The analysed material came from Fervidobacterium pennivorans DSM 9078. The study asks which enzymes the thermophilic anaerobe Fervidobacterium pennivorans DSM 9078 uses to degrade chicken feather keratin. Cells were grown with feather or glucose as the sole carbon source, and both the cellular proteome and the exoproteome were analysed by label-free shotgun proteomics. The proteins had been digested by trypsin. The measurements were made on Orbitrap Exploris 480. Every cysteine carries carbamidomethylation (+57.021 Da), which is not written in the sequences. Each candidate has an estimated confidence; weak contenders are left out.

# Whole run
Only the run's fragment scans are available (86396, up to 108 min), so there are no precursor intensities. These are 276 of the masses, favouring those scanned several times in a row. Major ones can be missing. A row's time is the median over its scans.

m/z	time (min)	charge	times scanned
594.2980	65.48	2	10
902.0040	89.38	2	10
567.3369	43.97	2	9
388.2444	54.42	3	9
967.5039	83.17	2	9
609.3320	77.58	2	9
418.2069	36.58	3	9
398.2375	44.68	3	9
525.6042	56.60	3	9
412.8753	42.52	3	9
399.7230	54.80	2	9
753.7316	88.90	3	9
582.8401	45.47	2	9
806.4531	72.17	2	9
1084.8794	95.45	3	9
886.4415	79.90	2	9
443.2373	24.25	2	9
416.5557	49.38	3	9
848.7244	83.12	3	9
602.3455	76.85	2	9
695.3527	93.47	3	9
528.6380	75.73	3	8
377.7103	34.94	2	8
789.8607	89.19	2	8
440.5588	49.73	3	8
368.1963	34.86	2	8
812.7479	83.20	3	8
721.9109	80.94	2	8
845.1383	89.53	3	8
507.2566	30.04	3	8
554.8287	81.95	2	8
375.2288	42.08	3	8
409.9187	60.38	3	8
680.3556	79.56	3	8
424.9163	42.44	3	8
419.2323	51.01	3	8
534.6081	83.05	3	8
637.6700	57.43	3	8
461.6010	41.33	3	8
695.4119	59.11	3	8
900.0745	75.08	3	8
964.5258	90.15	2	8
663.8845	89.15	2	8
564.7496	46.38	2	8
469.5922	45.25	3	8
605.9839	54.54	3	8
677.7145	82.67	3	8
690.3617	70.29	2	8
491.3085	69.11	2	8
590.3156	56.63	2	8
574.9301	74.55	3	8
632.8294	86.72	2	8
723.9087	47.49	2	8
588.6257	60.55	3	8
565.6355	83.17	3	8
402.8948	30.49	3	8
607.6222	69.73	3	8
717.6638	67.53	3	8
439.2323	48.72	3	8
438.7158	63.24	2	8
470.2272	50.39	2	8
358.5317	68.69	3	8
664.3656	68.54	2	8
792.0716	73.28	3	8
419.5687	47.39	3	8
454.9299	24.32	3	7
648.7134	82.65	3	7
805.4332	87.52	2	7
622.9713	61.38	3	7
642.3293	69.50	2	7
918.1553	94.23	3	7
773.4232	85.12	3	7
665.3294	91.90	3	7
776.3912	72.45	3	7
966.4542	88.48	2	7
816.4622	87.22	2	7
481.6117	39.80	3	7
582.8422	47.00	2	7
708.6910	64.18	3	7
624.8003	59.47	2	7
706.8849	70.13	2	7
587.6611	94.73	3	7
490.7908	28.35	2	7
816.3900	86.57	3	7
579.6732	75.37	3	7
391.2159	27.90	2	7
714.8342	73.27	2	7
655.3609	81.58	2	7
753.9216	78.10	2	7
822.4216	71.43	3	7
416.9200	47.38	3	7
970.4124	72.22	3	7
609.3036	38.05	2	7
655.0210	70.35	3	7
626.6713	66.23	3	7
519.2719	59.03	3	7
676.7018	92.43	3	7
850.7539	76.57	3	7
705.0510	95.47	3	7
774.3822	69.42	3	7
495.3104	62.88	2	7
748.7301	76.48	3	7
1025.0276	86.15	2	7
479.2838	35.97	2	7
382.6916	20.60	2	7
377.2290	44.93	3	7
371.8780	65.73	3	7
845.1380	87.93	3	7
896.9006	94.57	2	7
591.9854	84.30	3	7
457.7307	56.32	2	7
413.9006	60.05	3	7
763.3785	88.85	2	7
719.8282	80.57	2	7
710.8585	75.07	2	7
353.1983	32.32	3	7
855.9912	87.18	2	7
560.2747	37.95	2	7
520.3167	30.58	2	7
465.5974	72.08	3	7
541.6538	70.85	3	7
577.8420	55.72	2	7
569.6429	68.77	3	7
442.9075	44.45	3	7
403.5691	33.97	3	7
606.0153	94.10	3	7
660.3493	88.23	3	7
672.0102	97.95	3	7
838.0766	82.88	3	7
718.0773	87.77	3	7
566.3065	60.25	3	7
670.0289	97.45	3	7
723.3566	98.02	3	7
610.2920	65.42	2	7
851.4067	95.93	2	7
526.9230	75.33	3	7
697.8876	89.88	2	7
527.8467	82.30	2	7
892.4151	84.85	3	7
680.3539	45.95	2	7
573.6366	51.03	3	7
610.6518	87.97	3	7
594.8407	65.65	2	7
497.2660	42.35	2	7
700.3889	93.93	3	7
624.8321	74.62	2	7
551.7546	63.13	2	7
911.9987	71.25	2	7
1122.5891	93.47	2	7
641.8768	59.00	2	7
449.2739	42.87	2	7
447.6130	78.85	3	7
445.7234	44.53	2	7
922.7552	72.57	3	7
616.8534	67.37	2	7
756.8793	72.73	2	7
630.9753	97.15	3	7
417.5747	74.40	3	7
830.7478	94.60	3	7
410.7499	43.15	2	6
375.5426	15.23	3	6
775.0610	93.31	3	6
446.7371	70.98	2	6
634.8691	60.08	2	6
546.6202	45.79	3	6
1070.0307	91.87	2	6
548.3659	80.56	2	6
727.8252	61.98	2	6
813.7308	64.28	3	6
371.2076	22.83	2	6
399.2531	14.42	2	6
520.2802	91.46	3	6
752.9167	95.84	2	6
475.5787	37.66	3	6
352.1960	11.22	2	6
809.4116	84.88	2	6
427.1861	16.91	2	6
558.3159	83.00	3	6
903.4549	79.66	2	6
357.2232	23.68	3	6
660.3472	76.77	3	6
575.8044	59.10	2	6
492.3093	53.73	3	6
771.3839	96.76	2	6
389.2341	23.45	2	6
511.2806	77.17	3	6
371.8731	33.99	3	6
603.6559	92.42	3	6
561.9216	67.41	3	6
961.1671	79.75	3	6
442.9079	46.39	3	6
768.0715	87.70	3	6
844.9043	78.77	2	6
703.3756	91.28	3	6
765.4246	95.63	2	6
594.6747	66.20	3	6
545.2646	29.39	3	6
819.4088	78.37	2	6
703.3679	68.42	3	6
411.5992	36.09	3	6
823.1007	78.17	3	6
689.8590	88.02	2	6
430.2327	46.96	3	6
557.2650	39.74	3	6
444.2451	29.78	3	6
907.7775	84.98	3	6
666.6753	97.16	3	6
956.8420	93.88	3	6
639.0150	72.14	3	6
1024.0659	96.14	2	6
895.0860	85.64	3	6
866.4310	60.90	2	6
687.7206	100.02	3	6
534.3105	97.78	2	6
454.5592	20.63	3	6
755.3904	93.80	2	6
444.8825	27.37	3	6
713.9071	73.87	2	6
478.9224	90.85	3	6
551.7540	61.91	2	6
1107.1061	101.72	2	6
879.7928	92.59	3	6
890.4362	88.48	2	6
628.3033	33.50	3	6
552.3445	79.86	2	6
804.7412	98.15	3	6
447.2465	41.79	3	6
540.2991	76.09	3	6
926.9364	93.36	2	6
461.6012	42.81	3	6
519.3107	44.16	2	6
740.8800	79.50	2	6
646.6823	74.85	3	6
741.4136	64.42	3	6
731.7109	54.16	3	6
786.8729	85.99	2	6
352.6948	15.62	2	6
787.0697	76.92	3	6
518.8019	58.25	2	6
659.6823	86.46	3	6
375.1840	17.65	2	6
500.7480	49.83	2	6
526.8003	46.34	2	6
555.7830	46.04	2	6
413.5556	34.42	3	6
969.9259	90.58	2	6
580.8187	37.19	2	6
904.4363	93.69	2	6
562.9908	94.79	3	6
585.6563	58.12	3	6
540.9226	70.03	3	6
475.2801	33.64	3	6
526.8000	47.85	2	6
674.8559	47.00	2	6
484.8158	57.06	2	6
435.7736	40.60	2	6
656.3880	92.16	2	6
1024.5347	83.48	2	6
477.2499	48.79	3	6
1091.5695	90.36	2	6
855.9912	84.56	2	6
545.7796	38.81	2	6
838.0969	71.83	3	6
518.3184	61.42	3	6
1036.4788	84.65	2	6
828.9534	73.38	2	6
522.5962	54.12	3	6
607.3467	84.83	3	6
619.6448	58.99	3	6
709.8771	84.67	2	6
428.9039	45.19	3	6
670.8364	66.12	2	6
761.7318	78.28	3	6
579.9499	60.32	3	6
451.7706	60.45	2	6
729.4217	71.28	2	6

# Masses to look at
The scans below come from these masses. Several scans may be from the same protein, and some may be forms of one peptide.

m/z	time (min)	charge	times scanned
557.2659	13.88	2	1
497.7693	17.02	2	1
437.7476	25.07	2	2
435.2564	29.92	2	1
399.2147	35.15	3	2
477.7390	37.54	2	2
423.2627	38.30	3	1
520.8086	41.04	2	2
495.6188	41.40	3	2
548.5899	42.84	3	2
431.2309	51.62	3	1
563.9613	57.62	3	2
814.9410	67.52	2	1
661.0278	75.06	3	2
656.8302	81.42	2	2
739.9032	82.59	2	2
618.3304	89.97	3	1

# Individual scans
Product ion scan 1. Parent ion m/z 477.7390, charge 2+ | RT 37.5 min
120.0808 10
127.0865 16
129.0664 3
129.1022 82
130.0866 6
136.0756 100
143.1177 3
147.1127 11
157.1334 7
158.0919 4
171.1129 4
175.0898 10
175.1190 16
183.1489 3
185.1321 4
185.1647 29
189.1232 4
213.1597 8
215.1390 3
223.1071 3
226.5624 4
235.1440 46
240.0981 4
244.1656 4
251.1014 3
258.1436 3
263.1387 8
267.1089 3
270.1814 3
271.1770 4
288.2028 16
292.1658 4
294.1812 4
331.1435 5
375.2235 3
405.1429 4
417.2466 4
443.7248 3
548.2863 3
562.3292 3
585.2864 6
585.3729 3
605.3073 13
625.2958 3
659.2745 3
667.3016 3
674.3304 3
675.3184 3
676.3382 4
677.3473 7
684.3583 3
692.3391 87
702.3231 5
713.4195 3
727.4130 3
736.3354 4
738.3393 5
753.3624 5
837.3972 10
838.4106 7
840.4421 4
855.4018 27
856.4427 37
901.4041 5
Assignments: y1 +R (175.1190), y2 +L (288.2028), y3 +E (417.2466), y4 +M (548.2863), y5 +G (605.3073), y6 +S (692.3391), y7 +Y (855.4018), b2 +VY (263.1387), y1-NH3 (158.0919), y2-NH3 (271.1770), y6-H2O (674.3304), y6-NH3 (675.3184), y7-H2O (837.3972), a2 (235.1440), YS-CO internal (223.1071), YS internal (251.1014), SGME internal (405.1429), imm Y (136.0756)
Suggested sequence: VYSGMELR, 0.99
Protein: DNA-directed RNA polymerase subunit beta' (rpoC, H9UF08)
Another precursor seems to contribute: IGVVPDEPK, 2+, precursor 477.27. Ions: y1 (147.1127), b2 (171.1129), y2 (244.1656), b3 (270.1814), y5 (585.2864), y6 (684.3583), y8 (840.4421)

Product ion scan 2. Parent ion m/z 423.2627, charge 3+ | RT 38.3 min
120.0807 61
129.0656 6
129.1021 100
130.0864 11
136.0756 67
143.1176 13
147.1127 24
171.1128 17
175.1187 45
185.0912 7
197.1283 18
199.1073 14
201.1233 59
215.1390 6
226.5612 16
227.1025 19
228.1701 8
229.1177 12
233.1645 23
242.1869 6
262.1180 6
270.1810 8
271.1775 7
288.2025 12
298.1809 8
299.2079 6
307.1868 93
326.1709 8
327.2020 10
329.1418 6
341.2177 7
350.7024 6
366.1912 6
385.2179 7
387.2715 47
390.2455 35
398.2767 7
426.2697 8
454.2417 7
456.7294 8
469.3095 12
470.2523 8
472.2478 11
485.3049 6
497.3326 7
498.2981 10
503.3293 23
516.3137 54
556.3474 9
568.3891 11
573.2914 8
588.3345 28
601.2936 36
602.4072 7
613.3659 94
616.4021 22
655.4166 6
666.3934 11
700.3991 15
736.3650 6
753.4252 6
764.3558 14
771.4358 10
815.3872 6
Assignments: y1 +R (175.1187), y2 +I (288.2025), y3 +V (387.2715), y4 +E (516.3137), y5 +P (613.3659), y5²⁺ (307.1868), y6 +S (700.3991), y6²⁺ (350.7024), y7 +A (771.4358), b2 +VK (228.1701), b4 +VA (398.2767), b7 +VAS (655.4166), y2-NH3 (271.1775), y4-H2O (498.2981), y5-H2O²⁺ (298.1809), y7-H2O (753.4252), VAV internal (270.1810), KVA internal (299.2079), PEV internal (326.1709), VAVA internal (341.2177)
Suggested sequence: VKVAVASPEVIR, 0.99
Protein: DNA-directed RNA polymerase subunit beta' (rpoC, H9UF08)

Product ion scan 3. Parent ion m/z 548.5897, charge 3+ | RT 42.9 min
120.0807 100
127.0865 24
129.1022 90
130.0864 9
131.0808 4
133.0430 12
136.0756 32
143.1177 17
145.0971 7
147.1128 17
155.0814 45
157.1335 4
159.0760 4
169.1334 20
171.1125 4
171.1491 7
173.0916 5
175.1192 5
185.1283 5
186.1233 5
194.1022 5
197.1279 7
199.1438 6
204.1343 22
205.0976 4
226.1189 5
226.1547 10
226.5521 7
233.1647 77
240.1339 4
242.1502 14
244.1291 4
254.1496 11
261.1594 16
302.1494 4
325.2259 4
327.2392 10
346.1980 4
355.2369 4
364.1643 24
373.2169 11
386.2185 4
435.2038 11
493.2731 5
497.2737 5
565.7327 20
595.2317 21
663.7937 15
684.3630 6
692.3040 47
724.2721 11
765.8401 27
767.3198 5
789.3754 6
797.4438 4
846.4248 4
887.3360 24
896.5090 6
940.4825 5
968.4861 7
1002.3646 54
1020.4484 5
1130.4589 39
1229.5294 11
Assignments: y1 +K (147.1128), y2 +G (204.1343), y3 +C (364.1643), y4 +A (435.2038), y5 +C (595.2317), y6 +E (724.2721), y7 +Y (887.3360), y8 +D (1002.3646), y9 +K (1130.4589), y9²⁺ (565.7327), y10 +V (1229.5294), y11²⁺ +P (663.7937), y12²⁺ +G (692.3040), y13²⁺ +F (765.8401), b2 +IF (261.1594), y1-H2O (129.1022), y1-NH3 (130.0864), y2-H2O (186.1233), a2 (233.1647), GP-CO internal (127.0865), GP internal (155.0814), PV-CO internal (169.1334), PV internal (197.1279), FG internal (205.0976), KD internal (244.1291), GPV internal (254.1496), FGP internal (302.1494), PVK internal (325.2259), imm F (120.0807), imm C(cam) (133.0430), imm Y (136.0756)
Suggested sequence: IFGPVKDYECACGK, 0.99
Protein: DNA-directed RNA polymerase subunit beta' (rpoC, H9UF08)

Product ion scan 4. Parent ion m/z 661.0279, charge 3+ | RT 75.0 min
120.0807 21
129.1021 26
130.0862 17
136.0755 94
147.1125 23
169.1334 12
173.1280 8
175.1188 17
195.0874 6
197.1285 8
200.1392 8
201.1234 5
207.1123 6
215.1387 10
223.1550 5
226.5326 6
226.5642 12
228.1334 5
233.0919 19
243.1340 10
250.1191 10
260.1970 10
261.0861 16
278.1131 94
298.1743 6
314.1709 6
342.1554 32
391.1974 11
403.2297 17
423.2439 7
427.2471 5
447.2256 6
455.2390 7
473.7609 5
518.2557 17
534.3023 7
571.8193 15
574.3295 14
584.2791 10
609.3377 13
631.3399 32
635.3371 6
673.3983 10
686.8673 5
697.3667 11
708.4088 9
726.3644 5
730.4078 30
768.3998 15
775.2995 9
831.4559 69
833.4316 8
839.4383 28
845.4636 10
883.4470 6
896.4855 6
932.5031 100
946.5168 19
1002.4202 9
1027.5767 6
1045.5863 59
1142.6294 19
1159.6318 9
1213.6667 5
Assignments: y1 +K (147.1125), y2 +L (260.1970), y4 +WY (609.3377), y5 +V (708.4088), y6 +H (845.4636), y6²⁺ (423.2439), y7 +T (946.5168), y7²⁺ (473.7609), y8 +V (1045.5863), y9 +P (1142.6294), y9²⁺ (571.8193), y10 +A (1213.6667), b3 +FGH (342.1554), b4 +I (455.2390), b5 +E (584.2791), b6 +L (697.3667), b7 +A (768.3998), b8 +A (839.4383), b13²⁺ (686.8673), y1-H2O (129.1021), y1-NH3 (130.0862), y8-H2O (1027.5767), a4 (427.2471), PVT internal (298.1743), ELA internal (314.1709), PVTHV internal (534.3023), imm F (120.0807), imm Y (136.0755)
Suggested sequence: FGHIELAAPVTHVWYLK, 0.99
Protein: DNA-directed RNA polymerase subunit beta' (rpoC, H9UF08)
Another precursor seems to contribute: YNLTTVLDVER, 2+, precursor 661.85. Ions: y1 (175.1188), b2 (278.1131), b3 (391.1974), y3 (403.2297), y4 (518.2557), y5 (631.3399), y6 (730.4078), y7 (831.4559), y8 (932.5031), y10 (1159.6318)

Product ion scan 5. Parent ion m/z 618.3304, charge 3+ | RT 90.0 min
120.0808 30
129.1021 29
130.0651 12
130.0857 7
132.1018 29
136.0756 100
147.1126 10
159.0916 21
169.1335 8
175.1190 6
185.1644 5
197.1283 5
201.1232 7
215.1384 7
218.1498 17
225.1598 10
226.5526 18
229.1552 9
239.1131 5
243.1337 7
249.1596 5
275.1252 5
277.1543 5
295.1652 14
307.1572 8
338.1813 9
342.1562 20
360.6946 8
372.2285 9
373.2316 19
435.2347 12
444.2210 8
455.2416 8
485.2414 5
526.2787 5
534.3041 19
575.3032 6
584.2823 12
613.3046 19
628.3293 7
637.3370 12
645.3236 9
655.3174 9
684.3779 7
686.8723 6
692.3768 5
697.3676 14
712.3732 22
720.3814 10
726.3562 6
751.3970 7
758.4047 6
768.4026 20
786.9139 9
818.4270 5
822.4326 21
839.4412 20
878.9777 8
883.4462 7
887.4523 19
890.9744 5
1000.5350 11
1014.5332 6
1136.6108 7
Relative to scan 4, the neutral mass is about 128.09 Da lighter. Recurring here: scan 4's b3, b4, b5, b6, b7, b8 and b13²⁺. Moved by the same mass: scan 4's y2 to 132.1018 (y1 here), y7 to 818.4270 (y6 here), y9 to 1014.5332 (y8 here).
Assignments: y1 +L (132.1018), y2 +Y (295.1652), y6 (818.4270), y8 +PV (1014.5332), b3 +FGH (342.1562), b4 +I (455.2416), b5 +E (584.2823), b6 +L (697.3676), b7 +A (768.4026), b8 +A (839.4412), b11 +PVT (1136.6108), b12²⁺ +H (637.3370), b13²⁺ +V (686.8723), y2-H2O (277.1543), b12-H2O²⁺ (628.3293), PV-CO internal (169.1335), PV internal (197.1283), VT internal (201.1232), IE-CO internal (215.1384), TH internal (239.1131), IE internal (243.1337), VTH internal (338.1813), PVTH internal (435.2347), PVTHV internal (534.3041), PVTHVW internal (720.3814), imm F (120.0808), imm Y (136.0756), imm W (159.0916)
Suggested sequence: FGHIELAAPVTHVWYL, 0.99
Protein: DNA-directed RNA polymerase subunit beta' (rpoC, H9UF08)

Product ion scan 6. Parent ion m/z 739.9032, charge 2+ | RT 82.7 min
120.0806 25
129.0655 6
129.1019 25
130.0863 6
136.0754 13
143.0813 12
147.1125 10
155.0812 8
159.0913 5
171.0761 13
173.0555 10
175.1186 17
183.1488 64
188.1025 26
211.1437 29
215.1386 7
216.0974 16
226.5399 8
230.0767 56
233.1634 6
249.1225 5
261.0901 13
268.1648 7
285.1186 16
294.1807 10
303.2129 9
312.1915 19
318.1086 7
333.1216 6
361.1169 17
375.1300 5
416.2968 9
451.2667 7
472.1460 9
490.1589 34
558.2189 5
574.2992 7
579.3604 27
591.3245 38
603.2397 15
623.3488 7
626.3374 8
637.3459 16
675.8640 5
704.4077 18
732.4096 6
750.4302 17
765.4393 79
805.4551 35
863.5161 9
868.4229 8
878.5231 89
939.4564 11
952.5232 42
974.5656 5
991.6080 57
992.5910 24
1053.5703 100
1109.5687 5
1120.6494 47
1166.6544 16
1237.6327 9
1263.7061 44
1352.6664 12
Assignments: y1 +R (175.1186), y5 (591.3245), y6 +L (704.4077), y7 +T (805.4551), y8 +F (952.5232), y9 +T (1053.5703), y10 +I (1166.6544), y11 +P (1263.7061), b2 +NT (216.0974), y5-NH3 (574.2992), y11-H2O²⁺ (623.3488), a2 (188.1025), TPI-H2O internal (294.1807), TPI internal (312.1915), imm F (120.0806), imm Y (136.0754)
Suggested sequence: NTPITFTLPYGVR, 0.99
Protein: DNA-directed RNA polymerase subunit beta' (rpoC, H9UF08)

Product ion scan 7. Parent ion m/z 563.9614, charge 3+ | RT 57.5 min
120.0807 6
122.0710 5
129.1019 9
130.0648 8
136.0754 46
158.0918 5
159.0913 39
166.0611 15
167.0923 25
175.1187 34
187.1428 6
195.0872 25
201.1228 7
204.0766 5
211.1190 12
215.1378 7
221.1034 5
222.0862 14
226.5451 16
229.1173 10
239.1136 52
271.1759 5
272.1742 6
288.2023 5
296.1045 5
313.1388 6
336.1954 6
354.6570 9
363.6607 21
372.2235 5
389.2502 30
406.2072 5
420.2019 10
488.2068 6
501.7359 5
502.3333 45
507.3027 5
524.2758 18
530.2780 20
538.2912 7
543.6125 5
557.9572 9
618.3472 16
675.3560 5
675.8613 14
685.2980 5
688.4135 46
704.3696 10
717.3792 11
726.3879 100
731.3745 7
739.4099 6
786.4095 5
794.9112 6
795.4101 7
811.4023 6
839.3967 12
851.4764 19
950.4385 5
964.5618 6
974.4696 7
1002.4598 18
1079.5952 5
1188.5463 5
Assignments: y1 +R (175.1187), y2 +I (288.2023), y3 +T (389.2502), y4 +I (502.3333), y5 +W (688.4135), y6 +Y (851.4764), y7 +I (964.5618), y8 +D (1079.5952), y9²⁺ +R (618.3472), y10²⁺ +D (675.8613), y11²⁺ +T (726.3879), y12²⁺ +H (794.9112), y12³⁺ (530.2780), b2 +TH (239.1136), b6²⁺ (363.6607), b7 +I (839.3967), b7²⁺ (420.2019), b8 +Y (1002.4598), b8²⁺ (501.7359), b9 +W (1188.5463), y1-NH3 (158.0918), y2-NH3 (271.1759), y3-NH3 (372.2235), y5-NH3²⁺ (336.1954), y11-H2O²⁺ (717.3792), y12-NH3²⁺ (786.4095), b2-H2O (221.1034), b6-H2O²⁺ (354.6570), a2 (211.1190), a7 (811.4023), a8 (974.4696), p-H2O³⁺ (557.9572), IT-CO internal (187.1428), DI-CO internal (201.1228), IT internal (215.1378), DI internal (229.1173), TDRD internal (488.2068), imm Y (136.0754), imm W (159.0913), y12²⁺ isotope (795.4101)
Suggested sequence: THTDRDIYWITIR, 0.99
Protein: DNA-directed RNA polymerase subunit beta' (rpoC, H9UF08)

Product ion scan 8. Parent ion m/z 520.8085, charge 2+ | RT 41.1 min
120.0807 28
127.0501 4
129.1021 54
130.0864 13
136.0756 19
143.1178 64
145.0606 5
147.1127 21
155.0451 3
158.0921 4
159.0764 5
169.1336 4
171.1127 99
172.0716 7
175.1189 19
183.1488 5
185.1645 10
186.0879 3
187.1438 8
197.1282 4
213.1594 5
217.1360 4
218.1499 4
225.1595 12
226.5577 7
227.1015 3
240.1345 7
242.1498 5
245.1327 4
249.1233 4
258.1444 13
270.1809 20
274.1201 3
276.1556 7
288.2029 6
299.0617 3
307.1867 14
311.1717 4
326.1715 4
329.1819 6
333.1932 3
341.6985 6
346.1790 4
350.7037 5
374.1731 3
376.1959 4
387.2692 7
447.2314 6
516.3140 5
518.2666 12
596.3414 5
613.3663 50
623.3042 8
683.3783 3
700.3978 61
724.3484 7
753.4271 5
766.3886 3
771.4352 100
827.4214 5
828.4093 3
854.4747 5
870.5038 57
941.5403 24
Against scan 2, the neutral mass is about 227.16 Da lighter. Recurring here: that scan's y2, y3, y4, y5, y5²⁺, y6, y6²⁺ and y7. Moved by the same mass: scan 2's b4 to 171.1127 (b2 here).
Assignments: y1 +R (175.1189), y2 +I (288.2029), y3 +V (387.2692), y4 +E (516.3140), y5 +P (613.3663), y5²⁺ (307.1867), y6 +S (700.3978), y6²⁺ (350.7037), y7 +A (771.4352), y8 +V (870.5038), y9 +A (941.5403), b2 +VA (171.1127), b3 +V (270.1809), y1-NH3 (158.0921), y5-NH3 (596.3414), y6-NH3 (683.3783), y6-H2O²⁺ (341.6985), a2 (143.1178), AS internal (159.0764), VI-CO internal (185.1645), VI internal (213.1594), PE internal (227.1015), VAS-H2O internal (240.1345), AVA internal (242.1498), VAS internal (258.1444), PEV internal (326.1715), AVAS internal (329.1819)
Suggested sequence: VAVASPEVIR, 0.99
Protein: DNA-directed RNA polymerase subunit beta' (rpoC, H9UF08)

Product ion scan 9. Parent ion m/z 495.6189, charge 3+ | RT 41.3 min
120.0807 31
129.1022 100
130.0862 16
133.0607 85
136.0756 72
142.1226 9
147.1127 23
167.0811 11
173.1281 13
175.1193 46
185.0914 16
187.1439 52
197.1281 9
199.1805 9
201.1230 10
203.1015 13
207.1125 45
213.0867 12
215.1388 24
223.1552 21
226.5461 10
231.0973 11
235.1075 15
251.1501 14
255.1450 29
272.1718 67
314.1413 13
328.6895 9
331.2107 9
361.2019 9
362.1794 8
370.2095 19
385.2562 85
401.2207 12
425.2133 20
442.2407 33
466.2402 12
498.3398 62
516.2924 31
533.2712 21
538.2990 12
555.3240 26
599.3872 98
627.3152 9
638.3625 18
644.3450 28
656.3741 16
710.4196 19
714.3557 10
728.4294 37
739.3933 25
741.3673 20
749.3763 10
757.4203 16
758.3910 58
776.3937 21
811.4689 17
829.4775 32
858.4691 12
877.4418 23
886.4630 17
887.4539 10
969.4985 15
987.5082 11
Assignments: y1 +R (175.1193), y2 +P (272.1718), y3 +L (385.2562), y4 +I (498.3398), y5 +T (599.3872), y6 +E (728.4294), y7 +T (829.4775), b4 (442.2407), b5 +L (555.3240), b6 +T (656.3741), b6²⁺ (328.6895), b7 +T (757.4203), b8 +E (886.4630), b9 +T (987.5082), y2-NH3 (255.1450), y6-H2O (710.4196), y7-H2O (811.4689), b4-NH3 (425.2133), b5-NH3 (538.2990), b6-H2O (638.3625), b7-H2O²⁺ (370.2095), b9-H2O (969.4985), a8 (858.4691), TT-H2O internal (185.0914), LT-CO internal (187.1439), LT-H2O internal (197.1281), TT internal (203.1015), TE-H2O internal (213.0867), LT internal (215.1388), TE internal (231.0973)
Suggested sequence: KGQQLTTETILPR, 0.99
Protein: DNA-directed RNA polymerase subunit beta' (rpoC, H9UF08)

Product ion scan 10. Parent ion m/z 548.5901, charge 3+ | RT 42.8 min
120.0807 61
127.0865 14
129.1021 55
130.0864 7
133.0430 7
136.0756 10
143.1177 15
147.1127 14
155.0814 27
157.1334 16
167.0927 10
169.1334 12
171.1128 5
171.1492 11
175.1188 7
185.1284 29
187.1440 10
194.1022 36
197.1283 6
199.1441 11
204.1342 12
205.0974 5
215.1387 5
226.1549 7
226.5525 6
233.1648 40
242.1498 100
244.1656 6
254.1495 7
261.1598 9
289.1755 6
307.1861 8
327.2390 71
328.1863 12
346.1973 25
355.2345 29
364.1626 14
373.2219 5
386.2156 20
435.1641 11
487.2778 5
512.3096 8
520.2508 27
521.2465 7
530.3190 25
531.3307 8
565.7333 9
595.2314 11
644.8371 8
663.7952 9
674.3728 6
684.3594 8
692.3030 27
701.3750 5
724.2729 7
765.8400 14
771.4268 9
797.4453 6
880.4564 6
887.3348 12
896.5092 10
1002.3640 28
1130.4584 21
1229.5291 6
The same precursor as scan 3 and at about the same time. Shared peaks include that scan's y7, y8, y9, y9²⁺, y10, y11²⁺, y12²⁺ and y13²⁺.
Assignments: y1 +K (147.1127), y2 +G (204.1342), y3 +C (364.1626), y5 +CA (595.2314), y6 +E (724.2729), y7 +Y (887.3348), y8 +D (1002.3640), y9 +K (1130.4584), y9²⁺ (565.7333), y10 +V (1229.5291), y11²⁺ +P (663.7952), y12²⁺ +G (692.3030), y13²⁺ +F (765.8400), b2 +IF (261.1598), y1-H2O (129.1021), y1-NH3 (130.0864), y7-H2O²⁺ (435.1641), a2 (233.1648), GPV internal (254.1495), imm F (120.0807), imm C(cam) (133.0430), imm Y (136.0756)
Suggested sequence: IFGPVKDYECACGK, 0.99
Protein: DNA-directed RNA polymerase subunit beta' (rpoC, H9UF08)

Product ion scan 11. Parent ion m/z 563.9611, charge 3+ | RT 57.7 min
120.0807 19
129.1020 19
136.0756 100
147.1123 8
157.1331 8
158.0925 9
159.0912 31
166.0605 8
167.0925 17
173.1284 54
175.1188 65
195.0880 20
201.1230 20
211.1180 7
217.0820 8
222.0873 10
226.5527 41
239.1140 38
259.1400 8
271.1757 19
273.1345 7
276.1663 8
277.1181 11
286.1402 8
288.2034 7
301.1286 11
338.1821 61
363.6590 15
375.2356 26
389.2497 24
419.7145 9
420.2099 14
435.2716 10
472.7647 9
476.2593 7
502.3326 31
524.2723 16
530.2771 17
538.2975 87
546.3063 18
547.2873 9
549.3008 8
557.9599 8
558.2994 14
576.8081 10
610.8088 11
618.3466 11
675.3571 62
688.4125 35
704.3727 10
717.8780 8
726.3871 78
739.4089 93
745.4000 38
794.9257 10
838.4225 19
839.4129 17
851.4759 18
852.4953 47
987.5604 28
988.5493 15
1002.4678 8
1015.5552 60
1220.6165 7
The same precursor as scan 7 and at about the same time. The peaks in common include scan 7's y3, y4, y5, y6, y9²⁺, y11²⁺, y12²⁺ and y12³⁺.
Assignments: y1 +R (175.1188), y2 +I (288.2034), y3 +T (389.2497), y4 +I (502.3326), y5 +W (688.4125), y6 +Y (851.4759), y9²⁺ +RDI (618.3466), y11²⁺ +TD (726.3871), y12²⁺ +H (794.9257), y12³⁺ (530.2771), b2 +TH (239.1140), b6²⁺ (363.6590), b7 +I (839.4129), b7²⁺ (420.2099), b8 +Y (1002.4678), y1-NH3 (158.0925), y2-NH3 (271.1757), y11-NH3²⁺ (717.8780), a2 (211.1180), p-H2O³⁺ (557.9599), imm Y (136.0756), imm W (159.0912), p-H2O³⁺ isotope (558.2994)
Suggested sequence: THTDRDIYWITIR, 0.99
Protein: DNA-directed RNA polymerase subunit beta' (rpoC, H9UF08)
Another precursor seems to contribute: TVLRPGDIYHYVTR, 3+, precursor 563.97. Ions: b2 (201.1230), y2 (276.1663), y3 (375.2356), y4 (538.2975), y5 (675.3571), b7 (739.4089), y6 (838.4225), b8 (852.4953), b9 (1015.5552)

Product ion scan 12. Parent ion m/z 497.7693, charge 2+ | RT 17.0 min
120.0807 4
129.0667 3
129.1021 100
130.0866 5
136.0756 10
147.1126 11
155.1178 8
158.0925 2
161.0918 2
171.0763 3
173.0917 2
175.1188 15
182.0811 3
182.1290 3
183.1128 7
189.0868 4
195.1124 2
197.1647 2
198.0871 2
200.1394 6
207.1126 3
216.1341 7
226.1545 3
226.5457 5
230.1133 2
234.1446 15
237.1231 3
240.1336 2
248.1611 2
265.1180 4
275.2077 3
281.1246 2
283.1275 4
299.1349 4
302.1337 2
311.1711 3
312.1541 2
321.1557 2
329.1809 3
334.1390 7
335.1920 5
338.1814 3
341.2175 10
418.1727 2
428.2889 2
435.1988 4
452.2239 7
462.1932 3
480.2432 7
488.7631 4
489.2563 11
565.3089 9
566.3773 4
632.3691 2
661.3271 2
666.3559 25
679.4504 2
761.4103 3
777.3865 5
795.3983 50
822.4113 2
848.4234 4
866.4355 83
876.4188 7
Assignments: y1 +R (175.1188), y2 +Y (338.1814), y3 +N (452.2239), y4 +I (565.3089), y5 +T (666.3559), y6 +E (795.3983), y7 +A (866.4355), b2 +KA (200.1394), b3 +E (329.1809), y1-NH3 (158.0925), y2-NH3 (321.1557), y3-NH3 (435.1988), y6-H2O (777.3865), y7-H2O (848.4234), b2-H2O (182.1290), b2-NH3 (183.1128), b3-H2O (311.1711), b3-NH3 (312.1541), p-H2O²⁺ (488.7631), p-NH3²⁺ (489.2563), AET internal (302.1337), imm Y (136.0756)
Suggested sequence: KAETINYR, 0.99
Protein: DNA-directed RNA polymerase subunit beta' (rpoC, H9UF08)

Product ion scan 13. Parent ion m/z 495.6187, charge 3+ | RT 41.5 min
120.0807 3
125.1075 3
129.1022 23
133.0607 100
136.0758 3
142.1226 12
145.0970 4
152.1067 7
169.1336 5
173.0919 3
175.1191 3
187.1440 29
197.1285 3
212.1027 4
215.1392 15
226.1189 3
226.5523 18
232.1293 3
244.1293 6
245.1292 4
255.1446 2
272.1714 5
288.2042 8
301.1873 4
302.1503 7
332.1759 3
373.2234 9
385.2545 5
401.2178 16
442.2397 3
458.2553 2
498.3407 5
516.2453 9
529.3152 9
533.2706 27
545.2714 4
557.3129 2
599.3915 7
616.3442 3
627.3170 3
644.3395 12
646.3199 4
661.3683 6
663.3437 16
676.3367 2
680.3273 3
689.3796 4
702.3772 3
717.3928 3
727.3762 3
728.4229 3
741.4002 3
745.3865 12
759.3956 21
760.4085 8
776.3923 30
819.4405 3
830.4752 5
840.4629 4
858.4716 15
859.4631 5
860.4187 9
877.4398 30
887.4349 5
The same precursor as scan 9 and at about the same time. The peaks in common include scan 9's b4, y1, y2, y3, y4, y5 and y6.
Assignments: y1 +R (175.1191), y2 +P (272.1714), y3 +L (385.2545), y4 +I (498.3407), y5 +T (599.3915), y6 +E (728.4229), b4 (442.2397), y2-NH3 (255.1446)
Suggested sequence: KGQQLTTETILPR, 0.90
Protein: DNA-directed RNA polymerase subunit beta' (rpoC, H9UF08)

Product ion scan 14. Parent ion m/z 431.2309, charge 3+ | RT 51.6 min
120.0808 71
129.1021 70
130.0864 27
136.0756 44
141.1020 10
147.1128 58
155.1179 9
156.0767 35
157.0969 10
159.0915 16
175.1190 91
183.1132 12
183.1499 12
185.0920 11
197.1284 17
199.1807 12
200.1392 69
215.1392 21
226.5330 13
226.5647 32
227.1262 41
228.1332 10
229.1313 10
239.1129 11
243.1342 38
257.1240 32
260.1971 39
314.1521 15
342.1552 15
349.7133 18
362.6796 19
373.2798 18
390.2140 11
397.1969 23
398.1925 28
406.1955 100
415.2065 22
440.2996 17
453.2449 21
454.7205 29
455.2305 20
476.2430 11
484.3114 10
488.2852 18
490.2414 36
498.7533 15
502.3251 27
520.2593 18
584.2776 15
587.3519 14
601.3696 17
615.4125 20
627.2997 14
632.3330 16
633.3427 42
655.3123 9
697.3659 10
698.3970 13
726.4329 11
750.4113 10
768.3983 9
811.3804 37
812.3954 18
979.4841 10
Relative to scan 5, this peptide measures about 561.30 Da lighter. Recurring here: that scan's b3, b5, b6 and b7. Moved by the same mass: scan 5's y6 to 257.1240 (y2 here), y8 to 453.2449 (y4 here).
Assignments: y1 +H (156.0767), y2 +T (257.1240), y4 +PV (453.2449), y4²⁺ (227.1262), b3 +FGH (342.1552), b5 +IE (584.2776), b6 +L (697.3659), b7 +A (768.3983), y2-H2O (239.1129), imm F (120.0808)
Suggested sequence: FGHIELAAPVTH, 0.90
Protein: DNA-directed RNA polymerase subunit beta' (rpoC, H9UF08)

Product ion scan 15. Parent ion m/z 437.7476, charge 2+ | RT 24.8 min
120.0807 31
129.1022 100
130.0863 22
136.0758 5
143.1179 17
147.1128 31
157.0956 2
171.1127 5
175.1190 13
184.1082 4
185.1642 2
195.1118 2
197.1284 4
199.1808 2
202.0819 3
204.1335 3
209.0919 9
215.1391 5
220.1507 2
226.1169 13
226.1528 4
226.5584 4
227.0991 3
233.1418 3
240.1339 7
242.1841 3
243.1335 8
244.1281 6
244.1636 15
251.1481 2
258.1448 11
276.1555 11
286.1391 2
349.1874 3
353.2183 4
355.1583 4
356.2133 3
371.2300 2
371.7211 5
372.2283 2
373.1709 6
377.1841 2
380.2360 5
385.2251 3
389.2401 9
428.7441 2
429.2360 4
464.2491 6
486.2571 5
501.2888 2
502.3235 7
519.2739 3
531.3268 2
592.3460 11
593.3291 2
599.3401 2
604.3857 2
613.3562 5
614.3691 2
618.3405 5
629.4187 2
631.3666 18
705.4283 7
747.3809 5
Assignments: y1 +K (147.1128), y2 +E (276.1555), y3 +I (389.2401), y4 +I (502.3235), y6²⁺ +EK (380.2360), b3 +DEK (373.1709), b4 +I (486.2571), b5 +I (599.3401), y1-H2O (129.1022), y1-NH3 (130.0863), y2-H2O (258.1448), y3-H2O (371.2300), y6-NH3²⁺ (371.7211), b3-H2O (355.1583), p-H2O²⁺ (428.7441), p-NH3²⁺ (429.2360)
Suggested sequence: DEKIIEK, 0.75; another sequence or form, 0.25
Protein: PAS domain S-box (Ferpe_1899, H9UEK5), if the peptide is right

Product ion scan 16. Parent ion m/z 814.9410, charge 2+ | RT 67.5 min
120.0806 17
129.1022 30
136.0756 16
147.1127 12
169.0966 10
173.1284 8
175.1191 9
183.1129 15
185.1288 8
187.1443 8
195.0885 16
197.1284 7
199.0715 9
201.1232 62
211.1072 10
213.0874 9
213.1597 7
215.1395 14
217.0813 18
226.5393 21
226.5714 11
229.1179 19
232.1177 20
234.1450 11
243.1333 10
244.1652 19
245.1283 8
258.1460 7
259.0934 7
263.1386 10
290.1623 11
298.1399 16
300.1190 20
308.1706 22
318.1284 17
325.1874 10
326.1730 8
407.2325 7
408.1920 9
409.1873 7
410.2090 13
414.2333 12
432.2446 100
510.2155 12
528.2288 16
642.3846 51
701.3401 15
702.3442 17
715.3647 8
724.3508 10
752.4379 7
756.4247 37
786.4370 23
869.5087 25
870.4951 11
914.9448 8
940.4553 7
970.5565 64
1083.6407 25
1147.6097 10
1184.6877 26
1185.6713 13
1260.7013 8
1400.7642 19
Assignments: y1 +K (147.1127), y2 +S (234.1450), y4 +PT (432.2446), y6 +PL (642.3846), y7 +N (756.4247), y8 +L (869.5087), y9 +T (970.5565), y10 +I (1083.6407), y11 +T (1184.6877), y13 +SE (1400.7642), b2 +EV (229.1179), y1-H2O (129.1022), y4-H2O (414.2333), b2-H2O (211.1072), b3-H2O (298.1399), b5-H2O (528.2288), a2 (201.1232), TI-CO internal (187.1443), TI-H2O internal (197.1284), SE-H2O internal (199.0715), TI internal (215.1395), SE internal (217.0813), SET-H2O internal (300.1190), SET internal (318.1284), LNP internal (325.1874)
Suggested sequence: EVSETITLNPLPTSK, 0.99
Protein: DNA-directed RNA polymerase subunit beta' (rpoC, H9UF08)

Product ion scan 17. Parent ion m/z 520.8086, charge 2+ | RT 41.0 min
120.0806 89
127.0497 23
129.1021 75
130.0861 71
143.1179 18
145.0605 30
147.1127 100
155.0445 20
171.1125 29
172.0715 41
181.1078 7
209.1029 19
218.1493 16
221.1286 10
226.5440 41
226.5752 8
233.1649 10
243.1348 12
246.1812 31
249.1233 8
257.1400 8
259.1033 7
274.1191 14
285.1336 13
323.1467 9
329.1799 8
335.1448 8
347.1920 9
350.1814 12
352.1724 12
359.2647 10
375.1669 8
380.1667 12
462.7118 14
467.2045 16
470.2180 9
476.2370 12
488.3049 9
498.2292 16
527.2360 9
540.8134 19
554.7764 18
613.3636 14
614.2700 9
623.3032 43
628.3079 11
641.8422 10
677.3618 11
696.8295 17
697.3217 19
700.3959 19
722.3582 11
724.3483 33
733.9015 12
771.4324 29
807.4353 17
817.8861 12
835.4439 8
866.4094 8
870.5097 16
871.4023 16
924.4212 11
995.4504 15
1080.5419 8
The same precursor as scan 8 and at about the same time. Recurring here: that scan's b2, y5, y6 and y7.
Assignments: y5 (613.3636), y6 +S (700.3959), y7 +A (771.4324), b2 +VA (171.1125), a2 (143.1179)
Suggested sequence: VAVASPEVIR, 0.90
Protein: DNA-directed RNA polymerase subunit beta' (rpoC, H9UF08)
Another precursor seems to contribute: GNFTFEEAK, 2+, precursor 521.75. Ions: y1 (147.1127), b2 (172.0715), y2 (218.1493), y3 (347.1920), y4 (476.2370), y5 (623.3032), y6 (724.3483)

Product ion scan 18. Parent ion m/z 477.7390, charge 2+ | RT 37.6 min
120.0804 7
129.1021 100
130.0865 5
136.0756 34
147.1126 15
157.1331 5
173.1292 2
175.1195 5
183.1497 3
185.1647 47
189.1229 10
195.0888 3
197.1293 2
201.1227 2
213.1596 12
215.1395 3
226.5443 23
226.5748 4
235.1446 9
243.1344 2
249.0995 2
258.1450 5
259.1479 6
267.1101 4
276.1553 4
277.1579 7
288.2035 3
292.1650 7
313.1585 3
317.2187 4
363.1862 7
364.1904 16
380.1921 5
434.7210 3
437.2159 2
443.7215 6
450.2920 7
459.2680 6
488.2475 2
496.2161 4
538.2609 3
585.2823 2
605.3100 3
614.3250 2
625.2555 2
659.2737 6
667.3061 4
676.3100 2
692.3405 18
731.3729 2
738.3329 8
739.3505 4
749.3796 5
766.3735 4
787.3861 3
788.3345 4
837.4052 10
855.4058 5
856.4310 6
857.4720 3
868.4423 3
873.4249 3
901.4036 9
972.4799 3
The same precursor as scan 1 and at about the same time. Shared peaks include scan 1's y1, y2, y5, y6 and y7.
Assignments: y1 +R (175.1195), y2 +L (288.2035), y5 +GME (605.3100), y6 +S (692.3405), y7 +Y (855.4058), a2 (235.1446), imm Y (136.0756)
Suggested sequence: VYSGMELR, 0.98
Protein: DNA-directed RNA polymerase subunit beta' (rpoC, H9UF08)

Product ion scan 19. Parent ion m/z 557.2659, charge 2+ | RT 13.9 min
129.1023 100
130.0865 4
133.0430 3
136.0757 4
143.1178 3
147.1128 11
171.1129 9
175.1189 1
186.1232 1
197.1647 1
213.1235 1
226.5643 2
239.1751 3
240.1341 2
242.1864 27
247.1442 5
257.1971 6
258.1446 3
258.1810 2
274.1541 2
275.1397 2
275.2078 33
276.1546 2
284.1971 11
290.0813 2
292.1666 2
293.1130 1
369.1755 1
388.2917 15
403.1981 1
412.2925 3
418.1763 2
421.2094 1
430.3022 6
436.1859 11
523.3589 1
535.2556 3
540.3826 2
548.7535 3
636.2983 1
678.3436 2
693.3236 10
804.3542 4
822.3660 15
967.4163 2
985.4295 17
Assignments: y1 +K (147.1128), y2 +E (276.1546), y3 +C (436.1859), y4 +V (535.2556), y5 +T (636.2983), y6 +G (693.3236), y7 +E (822.3660), y8 +Y (985.4295), b2 +KY (292.1666), b3 +E (421.2094), b6 +GTV (678.3436), b8 +CE (967.4163), y1-H2O (129.1023), y1-NH3 (130.0865), y2-H2O (258.1446), y3-H2O (418.1763), y7-H2O (804.3542), b2-H2O (274.1541), b2-NH3 (275.1397), b3-H2O (403.1981), p-NH3²⁺ (548.7535), imm C(cam) (133.0430), imm Y (136.0757)
Suggested sequence: KYEGTVCEK, 0.99
Protein: DNA-directed RNA polymerase subunit beta' (rpoC, H9UF08)

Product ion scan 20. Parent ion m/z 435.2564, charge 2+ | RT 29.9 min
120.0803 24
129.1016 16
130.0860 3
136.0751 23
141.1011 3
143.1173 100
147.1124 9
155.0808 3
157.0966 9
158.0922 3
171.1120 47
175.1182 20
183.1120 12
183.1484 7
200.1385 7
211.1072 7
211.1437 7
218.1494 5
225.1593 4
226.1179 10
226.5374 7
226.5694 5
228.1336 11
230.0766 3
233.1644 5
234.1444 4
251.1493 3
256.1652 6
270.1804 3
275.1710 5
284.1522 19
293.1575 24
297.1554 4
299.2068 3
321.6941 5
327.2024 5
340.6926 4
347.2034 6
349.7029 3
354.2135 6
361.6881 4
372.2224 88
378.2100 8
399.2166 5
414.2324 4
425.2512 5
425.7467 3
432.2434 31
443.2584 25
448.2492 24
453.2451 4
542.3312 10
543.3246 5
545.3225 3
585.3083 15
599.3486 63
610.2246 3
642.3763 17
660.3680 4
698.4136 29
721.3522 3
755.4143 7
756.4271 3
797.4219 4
Relative to scan 16, the neutral mass is about 759.37 Da lighter. Shared peaks include that scan's y1, y2, y4, y6 and y7.
Assignments: y1 +K (147.1124), y2 +S (234.1444), y4 +PT (432.2434), y5 +L (545.3225), y6 +P (642.3763), y6²⁺ (321.6941), y7 +N (756.4271), b2 +LN (228.1336), y1-H2O (129.1016), y1-NH3 (130.0860), y4-H2O (414.2324), b2-NH3 (211.1072), a2 (200.1385)
Suggested sequence: LNPLPTSK, 0.90
Protein: DNA-directed RNA polymerase subunit beta' (rpoC, H9UF08)

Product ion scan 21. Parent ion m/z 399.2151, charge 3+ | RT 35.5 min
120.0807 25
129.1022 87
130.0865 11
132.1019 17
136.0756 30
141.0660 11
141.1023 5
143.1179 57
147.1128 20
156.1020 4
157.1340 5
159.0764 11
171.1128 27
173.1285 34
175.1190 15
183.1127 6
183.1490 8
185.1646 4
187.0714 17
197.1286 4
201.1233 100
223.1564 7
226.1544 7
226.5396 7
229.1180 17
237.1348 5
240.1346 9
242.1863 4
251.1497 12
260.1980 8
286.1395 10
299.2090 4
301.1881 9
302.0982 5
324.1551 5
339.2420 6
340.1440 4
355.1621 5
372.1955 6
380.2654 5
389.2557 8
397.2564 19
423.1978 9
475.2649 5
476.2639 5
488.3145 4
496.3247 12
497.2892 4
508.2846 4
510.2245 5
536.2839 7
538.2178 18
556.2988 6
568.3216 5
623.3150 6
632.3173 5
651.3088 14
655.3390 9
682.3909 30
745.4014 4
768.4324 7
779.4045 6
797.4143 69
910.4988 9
Assignments: y1 +K (147.1128), y2 +I (260.1980), y3 +H (397.2564), y4 +V (496.3247), y6 +GE (682.3909), y7 +D (797.4143), y8 +I (910.4988), b2 +VA (171.1128), b3 +D (286.1395), y1-H2O (129.1022), y1-NH3 (130.0865), y2-H2O (242.1863), y7-H2O (779.4045), a2 (143.1179), DGE internal (302.0982), GEVH internal (423.1978)
Suggested sequence: VADIDGEVHIK, 0.99
Protein: DNA-directed RNA polymerase subunit beta' (rpoC, H9UF08)

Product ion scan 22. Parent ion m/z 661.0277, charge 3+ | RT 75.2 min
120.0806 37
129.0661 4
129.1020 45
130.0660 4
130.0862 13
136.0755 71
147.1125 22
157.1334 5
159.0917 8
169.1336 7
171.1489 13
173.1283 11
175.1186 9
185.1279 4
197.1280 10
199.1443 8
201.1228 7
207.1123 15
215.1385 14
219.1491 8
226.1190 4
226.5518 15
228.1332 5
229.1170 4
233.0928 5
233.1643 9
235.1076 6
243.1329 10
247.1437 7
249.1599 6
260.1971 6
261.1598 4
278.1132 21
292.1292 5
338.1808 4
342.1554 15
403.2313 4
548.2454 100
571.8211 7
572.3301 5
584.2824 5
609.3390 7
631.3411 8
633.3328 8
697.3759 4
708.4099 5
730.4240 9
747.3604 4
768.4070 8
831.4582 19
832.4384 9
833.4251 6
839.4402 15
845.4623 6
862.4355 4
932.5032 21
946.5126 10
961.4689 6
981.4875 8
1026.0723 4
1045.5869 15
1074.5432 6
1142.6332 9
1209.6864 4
Same precursor as scan 4 and at about the same time. Shared peaks include scan 4's y2, y4, y5, y6, y7, y8, y9 and y9²⁺.
Assignments: y1 +K (147.1125), y2 +L (260.1971), y4 +WY (609.3390), y5 +V (708.4099), y6 +H (845.4623), y7 +T (946.5126), y8 +V (1045.5869), y9 +P (1142.6332), y9²⁺ (571.8211), b3 +FGH (342.1554), b5 +IE (584.2824), b7 +LA (768.4070), b8 +A (839.4402), y1-H2O (129.1020), y1-NH3 (130.0862), VTH internal (338.1808), imm F (120.0806), imm Y (136.0755), imm W (159.0917)
Suggested sequence: FGHIELAAPVTHVWYLK, 0.99
Protein: DNA-directed RNA polymerase subunit beta' (rpoC, H9UF08)
Another precursor seems to contribute: YNLTTVLDVER, 2+, precursor 661.85. Ions: y1 (175.1186), b2 (278.1132), y3 (403.2313), y5 (631.3411), y7 (831.4582), y8 (932.5032)

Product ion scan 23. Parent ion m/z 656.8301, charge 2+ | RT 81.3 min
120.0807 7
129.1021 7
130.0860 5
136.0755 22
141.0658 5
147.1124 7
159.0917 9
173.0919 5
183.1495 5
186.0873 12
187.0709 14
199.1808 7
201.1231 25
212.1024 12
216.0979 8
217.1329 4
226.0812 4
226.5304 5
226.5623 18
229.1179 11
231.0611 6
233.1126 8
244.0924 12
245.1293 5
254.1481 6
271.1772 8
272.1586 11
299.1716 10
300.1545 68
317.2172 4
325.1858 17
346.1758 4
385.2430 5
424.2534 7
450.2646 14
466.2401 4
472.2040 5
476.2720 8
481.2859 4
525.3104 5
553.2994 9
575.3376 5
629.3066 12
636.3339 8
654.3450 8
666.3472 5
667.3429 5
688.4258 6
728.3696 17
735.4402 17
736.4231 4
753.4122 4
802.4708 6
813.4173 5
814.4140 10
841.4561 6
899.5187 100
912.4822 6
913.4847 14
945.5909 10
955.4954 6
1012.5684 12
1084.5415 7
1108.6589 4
Assignments: y4 (466.2401), y5 +Y (629.3066), y6 +V (728.3696), y7 +I (841.4561), y8 +N (955.4954), y9 +E (1084.5415), b2 +DI (229.1179), b4 +EN (472.2040), b6-H2O (666.3472), a2 (201.1231), imm F (120.0807), imm Y (136.0755)
Suggested sequence: DIENIVYFGSR, 0.99
Protein: DNA-directed RNA polymerase subunit beta' (rpoC, H9UF08)
Another precursor seems to contribute: ADLIPNLVETVK, 2+, precursor 656.38. Ions: y1 (147.1124), b2 (187.0709), b3 (300.1545), y4 (476.2720), y5 (575.3376), y6 (688.4258), y7 (802.4708), y8 (899.5187)

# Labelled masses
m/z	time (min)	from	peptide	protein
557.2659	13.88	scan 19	KYEGTVCEK	rpoC
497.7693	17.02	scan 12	KAETINYR	rpoC
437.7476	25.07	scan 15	DEKIIEK (uncertain)	PAS domain S-box (H9UEK5), if the peptide is right
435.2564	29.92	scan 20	LNPLPTSK	rpoC
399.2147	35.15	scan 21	VADIDGEVHIK	rpoC
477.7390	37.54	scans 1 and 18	VYSGMELR	rpoC
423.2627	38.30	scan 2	VKVAVASPEVIR	rpoC
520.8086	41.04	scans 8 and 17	VAVASPEVIR	rpoC
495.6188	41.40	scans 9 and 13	KGQQLTTETILPR	rpoC
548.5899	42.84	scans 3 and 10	IFGPVKDYECACGK	rpoC
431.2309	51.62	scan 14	FGHIELAAPVTH	rpoC
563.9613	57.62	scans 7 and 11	THTDRDIYWITIR	rpoC
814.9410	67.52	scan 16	EVSETITLNPLPTSK	rpoC
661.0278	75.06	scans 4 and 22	FGHIELAAPVTHVWYLK	rpoC
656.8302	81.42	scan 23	DIENIVYFGSR	rpoC
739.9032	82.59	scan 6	NTPITFTLPYGVR	rpoC
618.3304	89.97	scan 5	FGHIELAAPVTHVWYL	rpoC

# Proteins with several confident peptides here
- Scans 1, 2, 3, 4, 5, 6, 7, 8, 9, 10, 11, 12, 13, 14, 16, 17, 18, 19, 20, 21, 22 and 23: 16 peptides of DNA-directed RNA polymerase subunit beta' (rpoC, H9UF08). These scans cover residues 12-23, 32-39, 53-66, 71-79, 94-110, 126-136, 189-199, 203-215, 224-231, 265-292 and 303-315 of its 1650 residues.